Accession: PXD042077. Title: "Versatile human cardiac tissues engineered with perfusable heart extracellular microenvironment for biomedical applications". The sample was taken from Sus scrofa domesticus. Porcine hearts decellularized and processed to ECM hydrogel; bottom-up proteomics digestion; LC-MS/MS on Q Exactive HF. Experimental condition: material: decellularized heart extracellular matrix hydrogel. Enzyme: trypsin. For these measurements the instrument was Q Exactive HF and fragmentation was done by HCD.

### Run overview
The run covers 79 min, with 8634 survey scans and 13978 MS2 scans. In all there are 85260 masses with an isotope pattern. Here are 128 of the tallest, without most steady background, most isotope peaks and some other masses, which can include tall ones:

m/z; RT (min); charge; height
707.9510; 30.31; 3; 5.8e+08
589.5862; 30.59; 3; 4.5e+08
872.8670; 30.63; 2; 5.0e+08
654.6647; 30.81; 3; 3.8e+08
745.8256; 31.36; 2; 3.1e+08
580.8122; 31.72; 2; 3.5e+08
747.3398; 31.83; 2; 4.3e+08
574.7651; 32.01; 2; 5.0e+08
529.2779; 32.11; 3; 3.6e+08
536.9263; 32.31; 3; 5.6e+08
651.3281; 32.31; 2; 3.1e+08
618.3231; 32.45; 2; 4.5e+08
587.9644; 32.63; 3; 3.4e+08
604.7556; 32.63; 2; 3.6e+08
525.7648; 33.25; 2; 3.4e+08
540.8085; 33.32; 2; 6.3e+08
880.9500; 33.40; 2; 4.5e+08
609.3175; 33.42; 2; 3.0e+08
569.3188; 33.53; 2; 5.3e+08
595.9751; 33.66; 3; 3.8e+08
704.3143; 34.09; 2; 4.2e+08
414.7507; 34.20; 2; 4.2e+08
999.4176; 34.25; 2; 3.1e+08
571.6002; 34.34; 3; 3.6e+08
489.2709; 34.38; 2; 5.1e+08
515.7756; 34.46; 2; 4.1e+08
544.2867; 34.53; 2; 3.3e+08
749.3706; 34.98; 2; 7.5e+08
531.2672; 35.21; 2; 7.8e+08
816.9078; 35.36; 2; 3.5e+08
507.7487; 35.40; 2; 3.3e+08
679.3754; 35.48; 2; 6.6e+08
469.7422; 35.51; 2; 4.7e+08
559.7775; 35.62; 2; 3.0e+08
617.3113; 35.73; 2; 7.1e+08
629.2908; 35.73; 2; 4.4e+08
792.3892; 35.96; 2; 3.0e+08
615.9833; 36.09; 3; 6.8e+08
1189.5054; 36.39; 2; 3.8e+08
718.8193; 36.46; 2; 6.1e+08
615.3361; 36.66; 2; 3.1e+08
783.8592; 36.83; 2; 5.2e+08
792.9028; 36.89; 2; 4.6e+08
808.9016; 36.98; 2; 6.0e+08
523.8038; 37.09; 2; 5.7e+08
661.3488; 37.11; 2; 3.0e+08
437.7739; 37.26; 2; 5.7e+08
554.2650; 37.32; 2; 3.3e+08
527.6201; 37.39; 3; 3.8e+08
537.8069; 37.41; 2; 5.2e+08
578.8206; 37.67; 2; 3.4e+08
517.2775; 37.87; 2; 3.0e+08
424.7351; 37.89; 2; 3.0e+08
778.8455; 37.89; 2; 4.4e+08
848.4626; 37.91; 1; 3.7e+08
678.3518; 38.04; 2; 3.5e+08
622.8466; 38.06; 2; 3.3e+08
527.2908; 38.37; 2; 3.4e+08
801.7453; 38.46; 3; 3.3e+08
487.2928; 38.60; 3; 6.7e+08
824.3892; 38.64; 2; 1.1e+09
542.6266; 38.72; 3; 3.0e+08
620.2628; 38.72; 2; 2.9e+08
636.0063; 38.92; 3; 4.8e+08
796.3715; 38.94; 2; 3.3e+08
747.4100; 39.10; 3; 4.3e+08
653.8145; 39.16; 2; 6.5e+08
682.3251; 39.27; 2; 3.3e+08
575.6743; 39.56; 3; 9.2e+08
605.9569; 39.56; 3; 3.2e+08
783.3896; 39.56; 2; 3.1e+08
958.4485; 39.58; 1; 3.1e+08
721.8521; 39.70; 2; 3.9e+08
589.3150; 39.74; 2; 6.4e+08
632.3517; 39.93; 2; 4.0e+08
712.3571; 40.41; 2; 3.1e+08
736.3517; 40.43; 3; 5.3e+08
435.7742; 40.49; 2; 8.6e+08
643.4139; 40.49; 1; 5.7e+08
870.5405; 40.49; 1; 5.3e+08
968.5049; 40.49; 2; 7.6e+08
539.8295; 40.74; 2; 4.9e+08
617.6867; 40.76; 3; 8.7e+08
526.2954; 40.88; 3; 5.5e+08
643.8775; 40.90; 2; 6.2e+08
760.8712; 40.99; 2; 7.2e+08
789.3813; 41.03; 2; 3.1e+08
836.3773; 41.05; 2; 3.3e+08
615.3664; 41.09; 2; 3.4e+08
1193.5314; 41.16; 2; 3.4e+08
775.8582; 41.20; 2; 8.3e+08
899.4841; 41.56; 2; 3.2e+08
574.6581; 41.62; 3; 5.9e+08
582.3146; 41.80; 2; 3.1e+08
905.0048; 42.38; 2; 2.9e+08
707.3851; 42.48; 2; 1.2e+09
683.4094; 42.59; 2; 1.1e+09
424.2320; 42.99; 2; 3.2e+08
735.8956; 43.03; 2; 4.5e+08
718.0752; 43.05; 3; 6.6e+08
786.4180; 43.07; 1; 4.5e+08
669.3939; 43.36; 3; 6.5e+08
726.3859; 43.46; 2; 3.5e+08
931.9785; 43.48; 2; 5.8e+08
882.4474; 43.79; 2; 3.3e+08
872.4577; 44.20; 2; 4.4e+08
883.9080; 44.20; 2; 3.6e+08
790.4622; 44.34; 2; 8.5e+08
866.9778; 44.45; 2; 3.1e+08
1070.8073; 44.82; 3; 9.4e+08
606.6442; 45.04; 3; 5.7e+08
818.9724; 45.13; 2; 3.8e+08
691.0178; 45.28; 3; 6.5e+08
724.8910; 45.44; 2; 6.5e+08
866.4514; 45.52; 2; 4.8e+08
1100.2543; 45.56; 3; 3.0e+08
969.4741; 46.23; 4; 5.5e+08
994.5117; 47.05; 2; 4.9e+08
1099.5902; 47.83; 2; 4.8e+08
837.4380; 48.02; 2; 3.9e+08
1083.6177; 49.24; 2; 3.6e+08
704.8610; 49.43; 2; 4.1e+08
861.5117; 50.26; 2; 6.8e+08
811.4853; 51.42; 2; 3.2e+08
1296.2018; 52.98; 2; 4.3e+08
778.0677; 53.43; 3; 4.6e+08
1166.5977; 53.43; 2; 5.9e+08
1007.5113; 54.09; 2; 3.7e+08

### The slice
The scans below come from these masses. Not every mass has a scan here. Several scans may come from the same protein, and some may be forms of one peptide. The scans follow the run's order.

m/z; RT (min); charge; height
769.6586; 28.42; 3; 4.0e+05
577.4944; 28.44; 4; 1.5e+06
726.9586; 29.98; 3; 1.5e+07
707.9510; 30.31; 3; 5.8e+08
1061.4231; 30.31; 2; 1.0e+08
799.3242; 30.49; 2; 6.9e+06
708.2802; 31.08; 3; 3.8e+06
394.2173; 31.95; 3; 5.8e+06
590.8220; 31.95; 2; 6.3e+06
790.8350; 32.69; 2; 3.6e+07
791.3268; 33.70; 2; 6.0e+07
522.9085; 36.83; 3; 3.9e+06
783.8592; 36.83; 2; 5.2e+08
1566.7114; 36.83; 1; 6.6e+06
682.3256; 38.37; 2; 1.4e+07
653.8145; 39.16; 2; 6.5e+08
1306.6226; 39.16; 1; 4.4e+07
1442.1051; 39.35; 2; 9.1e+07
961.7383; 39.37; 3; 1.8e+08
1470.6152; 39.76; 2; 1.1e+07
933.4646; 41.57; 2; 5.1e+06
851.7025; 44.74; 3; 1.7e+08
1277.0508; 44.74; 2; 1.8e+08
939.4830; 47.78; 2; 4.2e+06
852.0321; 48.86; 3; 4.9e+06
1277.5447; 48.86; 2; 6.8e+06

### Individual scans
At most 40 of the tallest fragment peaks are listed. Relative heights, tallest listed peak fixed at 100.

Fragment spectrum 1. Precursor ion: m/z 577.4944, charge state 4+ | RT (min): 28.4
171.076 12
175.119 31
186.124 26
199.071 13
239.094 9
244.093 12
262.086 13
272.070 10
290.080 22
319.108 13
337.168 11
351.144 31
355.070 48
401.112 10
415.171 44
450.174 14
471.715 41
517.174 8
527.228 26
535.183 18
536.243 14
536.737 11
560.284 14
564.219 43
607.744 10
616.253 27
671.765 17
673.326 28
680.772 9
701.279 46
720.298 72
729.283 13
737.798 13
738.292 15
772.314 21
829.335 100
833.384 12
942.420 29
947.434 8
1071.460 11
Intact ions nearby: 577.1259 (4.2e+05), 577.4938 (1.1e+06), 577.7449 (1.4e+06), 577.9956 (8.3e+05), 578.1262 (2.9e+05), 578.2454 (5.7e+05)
Candidates:
1) GKTGC(+57.02)TDINEC(+57.02)EIGAHNC(+57.02)DR (near certain, 99%)
Protein: Fibrillin-1 (FBN1, Q9TV36)
Marked peaks: 175.12: y1 | 186.12: b2 | 244.09: int(NE) | 262.09: int(C(+57.02)T) | 272.07: int(EC(+57.02)-H2O) | 290.08: int(EC(+57.02)) | 319.11: int(TGC(+57.02)) | 351.14: y5++ | 415.17: y7++ | 450.17: y3 | 471.72: y8++ | 527.23: y9-H2O++ | 564.22: y4 | 616.25: y10++ | 671.77: y11-H2O++ | 680.77: y11++ | 701.28: y5 | 720.30: b7 | 729.28: y12-NH3++ | 737.80: y12++ | 772.31: y6 | 829.34: y7 | 833.38: b8 | 942.42: y8 | 947.43: b9 | 1071.46: y9

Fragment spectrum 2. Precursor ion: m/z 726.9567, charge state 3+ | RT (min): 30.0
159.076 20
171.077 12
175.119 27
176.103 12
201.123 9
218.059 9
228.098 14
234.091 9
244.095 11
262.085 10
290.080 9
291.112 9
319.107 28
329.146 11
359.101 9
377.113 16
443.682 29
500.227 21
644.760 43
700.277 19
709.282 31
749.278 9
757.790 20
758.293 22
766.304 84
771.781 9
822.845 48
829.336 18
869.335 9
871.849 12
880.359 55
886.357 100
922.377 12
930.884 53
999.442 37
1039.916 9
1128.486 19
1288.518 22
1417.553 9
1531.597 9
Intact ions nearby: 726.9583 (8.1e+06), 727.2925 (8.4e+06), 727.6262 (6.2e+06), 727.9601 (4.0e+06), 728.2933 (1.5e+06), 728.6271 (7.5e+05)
Candidates:
1) TGC(+57.02)TDINEC(+57.02)EIGAH(+57.02)NC(+57.02)DR (likely, 70%)
Protein: Fibrillin-1 (FBN1, Q9TV36), if the peptide is right
Marked peaks: 159.08: b2 | 175.12: y1 | 218.06: int(GC(+57.02)) | 234.09: int(C(+57.02)T-CO) | 244.10: int(NE) | 262.09: int(C(+57.02)T) | 290.08: int(EC(+57.02)) | 291.11: a3 | 319.11: b3 | 359.10: int(C(+57.02)TD-H2O) | 377.11: int(C(+57.02)TD) | 443.68: y7++ | 500.23: y8++ | 644.76: y10++ | 700.28: y11-H2O++ | 709.28: y11++ | 757.79: y12-NH3++ | 758.29: y5 | 766.30: y12++ | 822.85: y13++ | 829.34: y6 | 869.34: y7-NH3 | 871.85: y14-NH3++ | 880.36: y14++ | 886.36: y7 | 922.38: y15-NH3++ | 930.88: y15++ | 999.44: y8 | 1128.49: y9 | 1288.52: y10 | 1417.55: y11 | 1531.60: y12

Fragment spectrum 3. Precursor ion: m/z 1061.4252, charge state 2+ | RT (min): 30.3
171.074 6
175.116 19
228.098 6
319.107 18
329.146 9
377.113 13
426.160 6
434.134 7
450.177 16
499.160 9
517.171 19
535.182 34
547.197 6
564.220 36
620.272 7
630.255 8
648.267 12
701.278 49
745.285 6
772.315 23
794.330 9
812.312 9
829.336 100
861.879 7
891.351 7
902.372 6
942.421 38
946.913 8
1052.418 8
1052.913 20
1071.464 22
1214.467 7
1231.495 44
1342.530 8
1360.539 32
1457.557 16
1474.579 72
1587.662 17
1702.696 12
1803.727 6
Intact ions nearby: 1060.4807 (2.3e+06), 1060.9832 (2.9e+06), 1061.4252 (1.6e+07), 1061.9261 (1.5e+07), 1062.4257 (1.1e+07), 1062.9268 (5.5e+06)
Compared with scan 1, the neutral mass is about 185.11 Da lighter. Shared peaks include that scan's y1, y3, y4, y5, y6, y7, y8 and y9. Moved by the same mass: scan 1's b7 to 535.18 (b5 here), b8 to 648.27 (b6 here).
Candidates:
1) TGC(+57.02)TDINEC(+57.02)EIGAHNC(+57.02)DR (near certain, 99%)
Protein: Fibrillin-1 (FBN1, Q9TV36)
Marked peaks: 175.12: y1 | 319.11: b3 | 377.11: int(C(+57.02)TD) | 434.13: int(GC(+57.02)TD) | 450.18: y3 | 517.17: b5-H2O | 535.18: b5 | 547.20: y4-NH3 | 564.22: y4 | 620.27: a6 | 630.26: b6-H2O | 648.27: b6 | 701.28: y5 | 745.29: b7-NH3 | 772.32: y6 | 794.33: y13++ | 812.31: y7-NH3 | 829.34: y7 | 891.35: b8 | 902.37: y15++ | 942.42: y8 | 1052.42: prec-H2O++ | 1052.91: prec-NH3++ | 1071.46: y9 | 1214.47: y10-NH3 | 1231.50: y10 | 1342.53: y11-H2O | 1360.54: y11 | 1457.56: y12-NH3 | 1474.58: y12 | 1587.66: y13 | 1702.70: y14 | 1803.73: y15

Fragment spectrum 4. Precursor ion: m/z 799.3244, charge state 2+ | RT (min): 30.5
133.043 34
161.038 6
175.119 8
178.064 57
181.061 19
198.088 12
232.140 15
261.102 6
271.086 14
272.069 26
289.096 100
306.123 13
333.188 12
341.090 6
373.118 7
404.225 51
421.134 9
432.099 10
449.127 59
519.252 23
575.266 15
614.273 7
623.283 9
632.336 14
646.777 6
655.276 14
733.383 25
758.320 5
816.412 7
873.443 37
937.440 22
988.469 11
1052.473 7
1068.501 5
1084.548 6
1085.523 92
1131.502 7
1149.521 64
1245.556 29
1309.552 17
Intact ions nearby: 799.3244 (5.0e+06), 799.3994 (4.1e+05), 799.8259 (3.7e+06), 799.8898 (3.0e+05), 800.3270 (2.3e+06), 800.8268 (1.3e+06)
Candidates:
1) C(+57.02)QC(+57.02)PN(+0.98)GM(+15.99)TLDATGR (near certain, 99%)
Protein: Fibrillin-1 (FBN1, Q9TV36)
Marked peaks: 133.04: a1 | 175.12: y1 | 232.14: y2 | 261.10: a2 | 271.09: b2-H2O | 272.07: b2-NH3 | 289.10: b2 | 333.19: y3 | 373.12: int(C(+57.02)PN(+0.98)) | 404.23: y4 | 421.13: a3 | 432.10: b3-NH3 | 449.13: b3 | 519.25: y5 | 575.27: y11++ | 623.28: y12-CH4SO++ | 632.34: y6 | 655.28: y12++ | 733.38: y7 | 873.44: y9-CH4SO | 937.44: y9 | 988.47: y10-CH4SO | 1052.47: y10 | 1085.52: y11-CH4SO | 1131.50: y11-H2O | 1149.52: y11 | 1245.56: y12-CH4SO | 1309.55: y12

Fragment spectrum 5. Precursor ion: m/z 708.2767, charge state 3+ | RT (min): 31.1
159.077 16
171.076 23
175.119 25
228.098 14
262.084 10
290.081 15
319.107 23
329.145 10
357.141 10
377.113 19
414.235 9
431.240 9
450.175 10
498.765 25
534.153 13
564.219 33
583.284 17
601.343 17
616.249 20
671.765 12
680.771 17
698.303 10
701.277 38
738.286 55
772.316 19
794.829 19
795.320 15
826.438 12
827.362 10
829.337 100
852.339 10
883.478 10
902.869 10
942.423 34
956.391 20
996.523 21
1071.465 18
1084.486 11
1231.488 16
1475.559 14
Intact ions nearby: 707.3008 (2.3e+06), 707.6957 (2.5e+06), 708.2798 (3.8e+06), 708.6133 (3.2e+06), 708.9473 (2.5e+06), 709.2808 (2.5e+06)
Compared with scan 3, the neutral mass is about 0.97 Da heavier. The peaks in common include that scan's y3, y4, y5, y6, y7, y8, y9 and y10. Moved by the same mass, divided by the ion's charge: scan 3's y12 to 1475.56, y13++ to 794.83, y15++ to 902.87.
Candidates:
1) TGC(+57.02)TDIN(+0.98)EC(+57.02)EIGAHNC(+57.02)DR (near certain, 99%)
Protein: Fibrillin-1 (FBN1, Q9TV36)
Marked peaks: 159.08: b2 | 175.12: y1 | 262.08: int(C(+57.02)T) | 290.08: int(EC(+57.02)) | 319.11: b3 | 377.11: int(C(+57.02)TD) | 450.18: y3 | 534.15: int(N(+0.98)EC(+57.02)E) | 564.22: y4 | 616.25: y10++ | 671.77: y11-H2O++ | 680.77: y11++ | 701.28: y5 | 738.29: y12++ | 772.32: y6 | 794.83: y13++ | 829.34: y7 | 852.34: y14++ | 902.87: y15++ | 942.42: y8 | 1071.47: y9 | 1231.49: y10 | 1475.56: y12

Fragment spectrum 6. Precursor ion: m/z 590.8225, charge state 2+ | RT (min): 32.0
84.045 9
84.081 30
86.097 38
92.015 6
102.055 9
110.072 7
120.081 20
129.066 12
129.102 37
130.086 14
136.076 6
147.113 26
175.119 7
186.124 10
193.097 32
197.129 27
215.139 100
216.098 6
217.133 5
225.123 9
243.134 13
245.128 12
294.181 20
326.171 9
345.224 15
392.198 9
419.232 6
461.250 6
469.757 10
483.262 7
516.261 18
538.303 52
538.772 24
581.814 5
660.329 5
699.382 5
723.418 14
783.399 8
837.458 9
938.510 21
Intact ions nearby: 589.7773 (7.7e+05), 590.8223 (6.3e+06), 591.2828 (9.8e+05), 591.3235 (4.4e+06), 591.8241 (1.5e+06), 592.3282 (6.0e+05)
Candidates:
1) EITNGKPFFK (near certain, 99%)
Protein: Fibrillin-1 (FBN1, Q9TV36)
Marked peaks: 84.05: imm E-H2O | 84.08: imm K-NH3 | 86.10: imm L/I | 102.06: a1 | 120.08: imm F | 129.10: y1-H2O | 130.09: y1-NH3 | 147.11: y1 | 186.12: int(GK) | 215.14: a2 | 216.10: int(TN) | 217.13: int(PF-CO) | 225.12: b2-H2O | 243.13: b2 | 245.13: int(PF) | 294.18: y2 | 326.17: b3-H2O | 392.20: int(PFF) | 419.23: y7++ | 461.25: y8-NH3++ | 469.76: y8++ | 538.30: y4 | 581.81: prec-H2O++ | 723.42: y6 | 837.46: y7 | 938.51: y8

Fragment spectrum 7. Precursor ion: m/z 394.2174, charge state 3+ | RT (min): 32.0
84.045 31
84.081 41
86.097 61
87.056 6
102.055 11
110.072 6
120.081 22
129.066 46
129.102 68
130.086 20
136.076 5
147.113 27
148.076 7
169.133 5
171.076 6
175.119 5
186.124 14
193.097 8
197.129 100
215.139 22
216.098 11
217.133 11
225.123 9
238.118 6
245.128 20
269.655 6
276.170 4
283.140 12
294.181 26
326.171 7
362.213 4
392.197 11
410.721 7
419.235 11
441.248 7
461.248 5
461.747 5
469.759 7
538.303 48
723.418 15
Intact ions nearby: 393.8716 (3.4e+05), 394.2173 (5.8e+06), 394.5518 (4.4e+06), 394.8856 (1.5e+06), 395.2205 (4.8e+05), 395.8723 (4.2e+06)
Same neutral mass as scan 6, at another charge and at about the same time. Shared peaks include that scan's y1, y2, y4, y6, y7++ and y8++.
Candidates:
1) EITNGKPFFK (near certain, 99%)
Protein: Fibrillin-1 (FBN1, Q9TV36)
Marked peaks: 84.05: imm E-H2O | 84.08: imm K-NH3 | 86.10: imm L/I | 87.06: imm N | 102.06: a1 | 120.08: imm F | 129.10: y1-H2O | 130.09: y1-NH3 | 147.11: y1 | 186.12: int(GK) | 215.14: a2 | 216.10: int(TN) | 217.13: int(PF-CO) | 225.12: b2-H2O | 245.13: int(PF) | 269.66: y4++ | 276.17: y2-H2O | 294.18: y2 | 326.17: b3-H2O | 362.21: y6++ | 392.20: int(PFF) | 410.72: y7-NH3++ | 419.24: y7++ | 441.25: y3 | 461.25: y8-NH3++ | 461.75: y8-NH3++ isotope | 469.76: y8++ | 538.30: y4 | 723.42: y6

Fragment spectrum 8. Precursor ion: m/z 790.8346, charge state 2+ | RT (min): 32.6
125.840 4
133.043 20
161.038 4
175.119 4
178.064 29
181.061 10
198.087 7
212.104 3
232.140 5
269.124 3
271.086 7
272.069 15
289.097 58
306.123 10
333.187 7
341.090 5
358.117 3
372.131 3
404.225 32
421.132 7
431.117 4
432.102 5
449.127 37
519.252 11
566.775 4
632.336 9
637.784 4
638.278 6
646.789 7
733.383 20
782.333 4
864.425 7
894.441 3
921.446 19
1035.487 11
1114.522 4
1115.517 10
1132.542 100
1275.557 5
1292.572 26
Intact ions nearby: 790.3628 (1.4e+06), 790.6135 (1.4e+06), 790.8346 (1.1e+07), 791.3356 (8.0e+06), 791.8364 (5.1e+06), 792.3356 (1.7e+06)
Compared with scan 4, the neutral mass is about 16.98 Da lighter. Recurring here: scan 4's b3, y1, y2, y3, y4, y5, y6 and y7. Moved by the same mass, divided by the ion's charge: scan 4's y10 to 1035.49, y11 to 1132.54, y11++ to 566.78, y12 to 1292.57, y12++ to 646.79.
Candidates:
1) C(+57.02)QC(+57.02)PNGMTLDATGR (near certain, 99%)
Protein: Fibrillin-1 (FBN1, Q9TV36)
Marked peaks: 133.04: a1 | 175.12: y1 | 212.10: int(PN) | 232.14: y2 | 269.12: int(PNG) | 271.09: b2-H2O | 272.07: b2-NH3 | 289.10: b2 | 333.19: y3 | 372.13: int(C(+57.02)PN) | 404.23: y4 | 421.13: a3 | 431.12: b3-H2O | 432.10: b3-NH3 | 449.13: b3 | 519.25: y5 | 566.78: y11++ | 632.34: y6 | 637.78: y12-H2O++ | 638.28: y12-NH3++ | 646.79: y12++ | 733.38: y7 | 864.43: y8 | 921.45: y9 | 1035.49: y10 | 1114.52: y11-H2O | 1115.52: y11-NH3 | 1132.54: y11 | 1292.57: y12

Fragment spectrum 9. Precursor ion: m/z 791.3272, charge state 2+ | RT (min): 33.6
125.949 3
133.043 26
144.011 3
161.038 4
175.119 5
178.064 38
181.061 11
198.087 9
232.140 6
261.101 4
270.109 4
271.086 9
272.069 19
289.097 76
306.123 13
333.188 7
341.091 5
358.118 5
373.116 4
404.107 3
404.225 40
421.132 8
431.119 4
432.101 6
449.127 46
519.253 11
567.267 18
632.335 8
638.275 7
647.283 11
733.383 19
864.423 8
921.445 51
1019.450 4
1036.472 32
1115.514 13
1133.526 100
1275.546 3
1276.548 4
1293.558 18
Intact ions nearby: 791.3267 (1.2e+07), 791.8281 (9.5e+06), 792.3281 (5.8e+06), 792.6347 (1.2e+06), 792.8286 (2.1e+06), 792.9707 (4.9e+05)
Relative to scan 8, the neutral mass is about 0.99 Da heavier. Recurring here: scan 8's y2, y3, y4, y5, y6, y7, y8 and y9. Moved by the same mass, divided by the ion's charge: that scan's y10 to 1036.47, y11 to 1133.53, y11++ to 567.27, y12 to 1293.56, y12++ to 647.28.
Candidates:
1) C(+57.02)QC(+57.02)PN(+0.98)GMTLDATGR (near certain, 99%)
Protein: Fibrillin-1 (FBN1, Q9TV36)
Marked peaks: 133.04: a1 | 175.12: y1 | 232.14: y2 | 261.10: a2 | 270.11: int(PN(+0.98)G) | 271.09: b2-H2O | 272.07: b2-NH3 | 289.10: b2 | 333.19: y3 | 373.12: int(C(+57.02)PN(+0.98)) | 404.23: y4 | 421.13: a3 | 431.12: b3-H2O | 432.10: b3-NH3 | 449.13: b3 | 519.25: y5 | 567.27: y11++ | 632.34: y6 | 638.28: y12-H2O++ | 647.28: y12++ | 733.38: y7 | 864.42: y8 | 921.45: y9 | 1019.45: y10-NH3 | 1036.47: y10 | 1115.51: y11-H2O | 1133.53: y11 | 1275.55: y12-H2O | 1276.55: y12-H2O isotope | 1293.56: y12

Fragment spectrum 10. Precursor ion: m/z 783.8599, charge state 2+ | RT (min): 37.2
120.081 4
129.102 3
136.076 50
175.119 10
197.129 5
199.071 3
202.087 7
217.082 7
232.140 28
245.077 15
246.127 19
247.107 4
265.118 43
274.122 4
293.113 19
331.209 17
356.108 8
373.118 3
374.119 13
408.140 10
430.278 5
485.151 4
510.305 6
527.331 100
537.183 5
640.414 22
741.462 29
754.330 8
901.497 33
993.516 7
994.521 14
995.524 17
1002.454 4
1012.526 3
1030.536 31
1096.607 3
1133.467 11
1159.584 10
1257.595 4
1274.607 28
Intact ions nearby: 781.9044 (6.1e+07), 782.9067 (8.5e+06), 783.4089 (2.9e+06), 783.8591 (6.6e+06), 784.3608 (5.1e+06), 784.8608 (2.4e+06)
Candidates:
1) YEDEEC(+57.02)TLPVVGR (near certain, 99%)
Protein: Fibrillin-1 (FBN1, Q9TV36)
Marked peaks: 136.08: imm Y | 175.12: y1 | 197.13: int(PV) | 217.08: int(ED-CO) | 232.14: y2 | 245.08: int(ED) | 265.12: a2 | 293.11: b2 | 331.21: y3 | 356.11: int(EDE-H2O) | 374.12: int(EDE) | 408.14: b3 | 430.28: y4 | 510.31: y5-NH3 | 527.33: y5 | 537.18: b4 | 640.41: y6 | 741.46: y7 | 901.50: y8 | 1012.53: y9-H2O | 1030.54: y9 | 1159.58: y10 | 1274.61: y11

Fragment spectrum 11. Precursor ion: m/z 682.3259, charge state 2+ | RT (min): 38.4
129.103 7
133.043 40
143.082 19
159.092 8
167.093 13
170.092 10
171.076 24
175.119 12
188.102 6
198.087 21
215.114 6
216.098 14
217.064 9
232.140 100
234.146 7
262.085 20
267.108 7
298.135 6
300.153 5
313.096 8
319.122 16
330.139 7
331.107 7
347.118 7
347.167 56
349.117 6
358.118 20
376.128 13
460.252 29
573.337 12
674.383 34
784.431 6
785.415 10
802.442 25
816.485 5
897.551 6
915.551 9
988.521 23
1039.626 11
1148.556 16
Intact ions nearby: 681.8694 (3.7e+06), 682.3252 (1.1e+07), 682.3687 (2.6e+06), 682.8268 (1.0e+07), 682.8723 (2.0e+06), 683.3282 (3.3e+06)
Candidates:
1) (+57.02)-GTC(+57.02)WQTIIDGR (likely, 70%)
Protein: Fibrillin-1 (FBN1, Q9TV36), if the peptide is right
Marked peaks: 133.04: imm C(cam) | 159.09: imm W | 175.12: y1 | 188.10: a2 | 198.09: b2-H2O | 215.11: y2-NH3 | 216.10: b2 | 232.14: y2 | 262.09: int(TC(+57.02)) | 319.12: int(C(+57.02)W-CO) | 330.14: y3-NH3 | 347.12: int(C(+57.02)W) | 347.17: y3 | 358.12: b3-H2O | 376.13: b3 | 460.25: y4 | 573.34: y5 | 674.38: y6 | 784.43: y7-H2O | 785.42: y7-NH3 | 802.44: y7 | 988.52: y8 | 1148.56: y9

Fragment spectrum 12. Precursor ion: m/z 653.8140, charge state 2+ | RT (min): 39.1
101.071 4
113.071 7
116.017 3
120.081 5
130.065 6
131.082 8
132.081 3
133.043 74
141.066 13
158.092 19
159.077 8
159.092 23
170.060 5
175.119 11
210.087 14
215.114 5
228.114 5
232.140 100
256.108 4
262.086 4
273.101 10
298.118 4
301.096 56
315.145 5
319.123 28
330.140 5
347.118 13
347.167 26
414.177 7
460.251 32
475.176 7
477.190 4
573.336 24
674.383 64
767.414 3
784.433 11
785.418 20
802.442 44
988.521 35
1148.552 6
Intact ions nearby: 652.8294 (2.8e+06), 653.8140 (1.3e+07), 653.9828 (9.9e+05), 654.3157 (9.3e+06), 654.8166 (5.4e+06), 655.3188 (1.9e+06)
Candidates:
1) GTC(+57.02)WQTIIDGR (near certain, 99%)
Protein: Fibrillin-1 (FBN1, Q9TV36)
Marked peaks: 101.07: imm Q | 131.08: a2 | 133.04: imm C(cam) | 141.07: b2-H2O | 158.09: y1-NH3 | 159.08: b2 | 159.09: imm W | 175.12: y1 | 215.11: y2-NH3 | 232.14: y2 | 262.09: int(TC(+57.02)) | 301.10: b3-H2O | 315.15: int(WQ) | 319.12: int(C(+57.02)W-CO) | 330.14: y3-NH3 | 347.12: int(C(+57.02)W) | 347.17: y3 | 460.25: y4 | 475.18: int(C(+57.02)WQ) | 573.34: y5 | 674.38: y6 | 784.43: y7-H2O | 785.42: y7-NH3 | 802.44: y7 | 988.52: y8 | 1148.55: y9

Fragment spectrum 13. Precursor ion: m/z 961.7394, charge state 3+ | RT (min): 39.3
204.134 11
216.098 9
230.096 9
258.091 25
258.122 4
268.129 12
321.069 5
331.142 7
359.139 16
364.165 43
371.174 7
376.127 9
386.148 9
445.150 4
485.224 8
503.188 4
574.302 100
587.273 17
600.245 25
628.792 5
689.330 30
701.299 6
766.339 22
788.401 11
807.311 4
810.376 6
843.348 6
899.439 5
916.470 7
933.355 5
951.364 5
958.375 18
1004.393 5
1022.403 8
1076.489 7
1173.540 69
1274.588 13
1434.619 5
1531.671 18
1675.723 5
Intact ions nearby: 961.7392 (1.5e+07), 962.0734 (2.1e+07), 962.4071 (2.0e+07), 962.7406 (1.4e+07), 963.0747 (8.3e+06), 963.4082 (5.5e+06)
Candidates:
1) SQC(+57.02)C(+57.02)SSLGAAWGSPC(+57.02)TPC(+57.02)QVDPIC(+57.02)GK (near certain, 99%)
Protein: Fibrillin-1 (FBN1, Q9TV36)
Marked peaks: 204.13: y2 | 216.10: b2 | 230.10: int(PC(+57.02)-CO) | 258.09: int(PC(+57.02)) | 258.12: int(AW) | 321.07: int(C(+57.02)C(+57.02)) | 331.14: int(WGS) | 359.14: int(PC(+57.02)T) | 364.17: y3 | 371.17: int(PIC(+57.02)) | 376.13: b3 | 386.15: int(PC(+57.02)Q) | 503.19: int(C(+57.02)QVD) | 574.30: y5 | 587.27: y10++ | 600.25: int(PC(+57.02)QVD) | 628.79: y11-H2O++ | 689.33: y6 | 766.34: y13++ | 788.40: y7 | 933.36: b9-H2O | 951.36: b9 | 1004.39: b10-H2O | 1022.40: b10 | 1076.49: y9 | 1173.54: y10 | 1274.59: y11 | 1434.62: y12 | 1531.67: y13 | 1675.72: y15

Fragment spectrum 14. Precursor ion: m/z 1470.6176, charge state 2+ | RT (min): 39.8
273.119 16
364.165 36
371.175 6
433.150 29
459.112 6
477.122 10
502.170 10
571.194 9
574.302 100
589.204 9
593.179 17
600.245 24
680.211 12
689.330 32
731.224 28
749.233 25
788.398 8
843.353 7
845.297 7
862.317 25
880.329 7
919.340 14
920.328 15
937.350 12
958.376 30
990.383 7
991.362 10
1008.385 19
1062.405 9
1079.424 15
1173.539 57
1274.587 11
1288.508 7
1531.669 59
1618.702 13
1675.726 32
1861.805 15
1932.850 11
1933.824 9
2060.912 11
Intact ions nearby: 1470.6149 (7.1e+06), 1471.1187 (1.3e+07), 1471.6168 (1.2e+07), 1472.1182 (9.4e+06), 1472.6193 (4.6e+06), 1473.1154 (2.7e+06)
Against scan 13, this peptide measures about 57.02 Da heavier. Shared peaks include that scan's y3, y5, y6, y7, y10, y11, y13 and y15. Moved by the same mass: that scan's b2 to 273.12, b3 to 433.15, b9 to 1008.39, b10 to 1079.42.
Candidates:
1) (+57.02)-SQC(+57.02)C(+57.02)SSLGAAWGSPC(+57.02)TPC(+57.02)QVDPIC(+57.02)GK (likely, 75%)
Protein: Fibrillin-1 (FBN1, Q9TV36), if the peptide is right
Marked peaks: 273.12: b2 | 364.17: y3 | 371.18: int(PIC(+57.02)) | 433.15: b3 | 574.30: y5 | 593.18: b4 | 600.25: int(PC(+57.02)QVD) | 680.21: b5 | 689.33: y6 | 749.23: b6-H2O | 788.40: y7 | 862.32: b7-H2O | 880.33: b7 | 919.34: b8-H2O | 920.33: b8-NH3 | 937.35: b8 | 990.38: b9-H2O | 991.36: b9-NH3 | 1008.39: b9 | 1062.41: b10-NH3 | 1079.42: b10 | 1173.54: y10 | 1274.59: y11 | 1531.67: y13 | 1618.70: y14 | 1675.73: y15 | 1861.81: y16 | 1932.85: y17 | 2060.91: y19

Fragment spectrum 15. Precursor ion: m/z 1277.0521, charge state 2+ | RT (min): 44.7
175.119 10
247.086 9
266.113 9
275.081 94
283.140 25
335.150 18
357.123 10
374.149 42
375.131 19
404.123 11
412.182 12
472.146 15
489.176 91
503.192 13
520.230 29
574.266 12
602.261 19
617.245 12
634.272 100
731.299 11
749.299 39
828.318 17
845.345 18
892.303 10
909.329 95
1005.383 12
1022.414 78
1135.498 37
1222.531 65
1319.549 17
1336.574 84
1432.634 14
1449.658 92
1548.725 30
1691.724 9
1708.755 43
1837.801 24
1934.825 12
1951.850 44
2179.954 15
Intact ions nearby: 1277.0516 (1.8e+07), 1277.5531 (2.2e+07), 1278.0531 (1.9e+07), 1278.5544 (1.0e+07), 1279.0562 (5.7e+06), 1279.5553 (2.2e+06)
Candidates:
1) NC(+57.02)VDINEC(+57.02)VLNSLLC(+57.02)DNGQC(+57.02)R (near certain, 99%)
Protein: Fibrillin-1 (FBN1, Q9TV36)
Marked peaks: 175.12: y1 | 247.09: a2 | 275.08: b2 | 335.15: y2 | 357.12: b3-NH3 | 374.15: b3 | 375.13: int(C(+57.02)VD) | 404.12: int(NEC(+57.02)) | 472.15: b4-NH3 | 489.18: b4 | 503.19: int(NEC(+57.02)V) | 520.23: y4 | 574.27: a5 | 602.26: b5 | 617.25: y5-NH3 | 634.27: y5 | 749.30: y6 | 828.32: b7-NH3 | 845.35: b7 | 892.30: y7-NH3 | 909.33: y7 | 1005.38: b8 | 1022.41: y8 | 1135.50: y9 | 1222.53: y10 | 1319.55: y11-NH3 | 1336.57: y11 | 1432.63: y12-NH3 | 1449.66: y12 | 1548.73: y13 | 1691.72: y14-NH3 | 1708.76: y14 | 1837.80: y15 | 1934.83: y16-NH3 | 1951.85: y16 | 2179.95: y18

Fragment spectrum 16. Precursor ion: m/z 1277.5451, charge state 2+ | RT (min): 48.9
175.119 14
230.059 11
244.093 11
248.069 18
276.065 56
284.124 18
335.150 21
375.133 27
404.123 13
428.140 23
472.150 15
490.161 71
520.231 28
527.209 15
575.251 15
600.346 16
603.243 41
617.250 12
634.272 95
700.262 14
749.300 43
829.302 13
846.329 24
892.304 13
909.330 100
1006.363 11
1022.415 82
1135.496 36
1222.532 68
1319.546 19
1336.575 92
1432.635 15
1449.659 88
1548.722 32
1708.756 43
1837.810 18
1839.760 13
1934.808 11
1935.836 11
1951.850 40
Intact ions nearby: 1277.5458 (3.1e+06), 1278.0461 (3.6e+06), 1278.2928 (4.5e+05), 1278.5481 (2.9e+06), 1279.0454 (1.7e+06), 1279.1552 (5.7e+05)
Relative to scan 15, the neutral mass is about 0.99 Da heavier. Recurring here: that scan's y9, y10, y11, y12, y13, y14, y15 and y16. Moved by the same mass: that scan's b2 to 276.07, b3 to 375.13, b4 to 490.16, b5 to 603.24, b7 to 846.33.
Candidates:
1) N(+0.98)C(+57.02)VDINEC(+57.02)VLNSLLC(+57.02)DNGQC(+57.02)R (near certain, 99%)
Protein: Fibrillin-1 (FBN1, Q9TV36)
Marked peaks: 175.12: y1 | 244.09: int(NE) | 248.07: a2 | 276.07: b2 | 335.15: y2 | 375.13: b3 | 404.12: int(NEC(+57.02)) | 472.15: b4-H2O | 490.16: b4 | 520.23: y4 | 575.25: a5 | 603.24: b5 | 617.25: y5-NH3 | 634.27: y5 | 700.26: b6-NH3 | 749.30: y6 | 829.30: b7-NH3 | 846.33: b7 | 892.30: y7-NH3 | 909.33: y7 | 1006.36: b8 | 1022.42: y8 | 1135.50: y9 | 1222.53: y10 | 1319.55: y11-NH3 | 1336.58: y11 | 1432.64: y12-NH3 | 1449.66: y12 | 1548.72: y13 | 1708.76: y14 | 1837.81: y15 | 1934.81: y16-NH3 | 1951.85: y16

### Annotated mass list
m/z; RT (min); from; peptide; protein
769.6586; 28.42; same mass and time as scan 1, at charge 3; GKTGC(+57.02)TDINEC(+57.02)EIGAHNC(+57.02)DR; FBN1
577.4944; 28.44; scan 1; GKTGC(+57.02)TDINEC(+57.02)EIGAHNC(+57.02)DR; FBN1
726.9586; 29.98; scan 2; TGC(+57.02)TDINEC(+57.02)EIGAH(+57.02)NC(+57.02)DR (uncertain); FBN1, if the peptide is right
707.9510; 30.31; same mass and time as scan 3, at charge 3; TGC(+57.02)TDINEC(+57.02)EIGAHNC(+57.02)DR; FBN1
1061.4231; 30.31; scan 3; TGC(+57.02)TDINEC(+57.02)EIGAHNC(+57.02)DR; FBN1
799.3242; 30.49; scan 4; C(+57.02)QC(+57.02)PN(+0.98)GM(+15.99)TLDATGR; FBN1
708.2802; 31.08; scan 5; TGC(+57.02)TDIN(+0.98)EC(+57.02)EIGAHNC(+57.02)DR; FBN1
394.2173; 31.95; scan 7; EITNGKPFFK; FBN1
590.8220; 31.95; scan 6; EITNGKPFFK; FBN1
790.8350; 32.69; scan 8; C(+57.02)QC(+57.02)PNGMTLDATGR; FBN1
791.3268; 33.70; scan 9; C(+57.02)QC(+57.02)PN(+0.98)GMTLDATGR; FBN1
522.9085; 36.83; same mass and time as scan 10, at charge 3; YEDEEC(+57.02)TLPVVGR; FBN1
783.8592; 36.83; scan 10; YEDEEC(+57.02)TLPVVGR; FBN1
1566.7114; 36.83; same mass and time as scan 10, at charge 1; YEDEEC(+57.02)TLPVVGR; FBN1
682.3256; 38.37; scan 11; (+57.02)-GTC(+57.02)WQTIIDGR (uncertain); FBN1, if the peptide is right
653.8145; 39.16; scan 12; GTC(+57.02)WQTIIDGR; FBN1
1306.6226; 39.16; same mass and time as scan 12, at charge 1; GTC(+57.02)WQTIIDGR; FBN1
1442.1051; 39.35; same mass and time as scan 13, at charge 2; SQC(+57.02)C(+57.02)SSLGAAWGSPC(+57.02)TPC(+57.02)QVDPIC(+57.02)GK; FBN1
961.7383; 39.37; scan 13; SQC(+57.02)C(+57.02)SSLGAAWGSPC(+57.02)TPC(+57.02)QVDPIC(+57.02)GK; FBN1
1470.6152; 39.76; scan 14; (+57.02)-SQC(+57.02)C(+57.02)SSLGAAWGSPC(+57.02)TPC(+57.02)QVDPIC(+57.02)GK (uncertain); FBN1, if the peptide is right
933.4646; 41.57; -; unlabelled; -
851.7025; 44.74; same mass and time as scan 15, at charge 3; NC(+57.02)VDINEC(+57.02)VLNSLLC(+57.02)DNGQC(+57.02)R; FBN1
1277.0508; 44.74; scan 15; NC(+57.02)VDINEC(+57.02)VLNSLLC(+57.02)DNGQC(+57.02)R; FBN1
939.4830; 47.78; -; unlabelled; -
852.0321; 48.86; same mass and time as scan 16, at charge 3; N(+0.98)C(+57.02)VDINEC(+57.02)VLNSLLC(+57.02)DNGQC(+57.02)R; FBN1
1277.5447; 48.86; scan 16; N(+0.98)C(+57.02)VDINEC(+57.02)VLNSLLC(+57.02)DNGQC(+57.02)R; FBN1

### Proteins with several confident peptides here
- Scans 1, 3, 4, 5, 6, 7, 8, 9, 10, 12, 13, 15 and 16: 8 peptides of Fibrillin-1 (FBN1, Q9TV36). These scans cover residues 762-782, 851-861, 873-898, 935-948, 962-974, 1018-1027 and 1316-1335 of its 2871 residues. Scans 2, 11 and 14 may belong here too.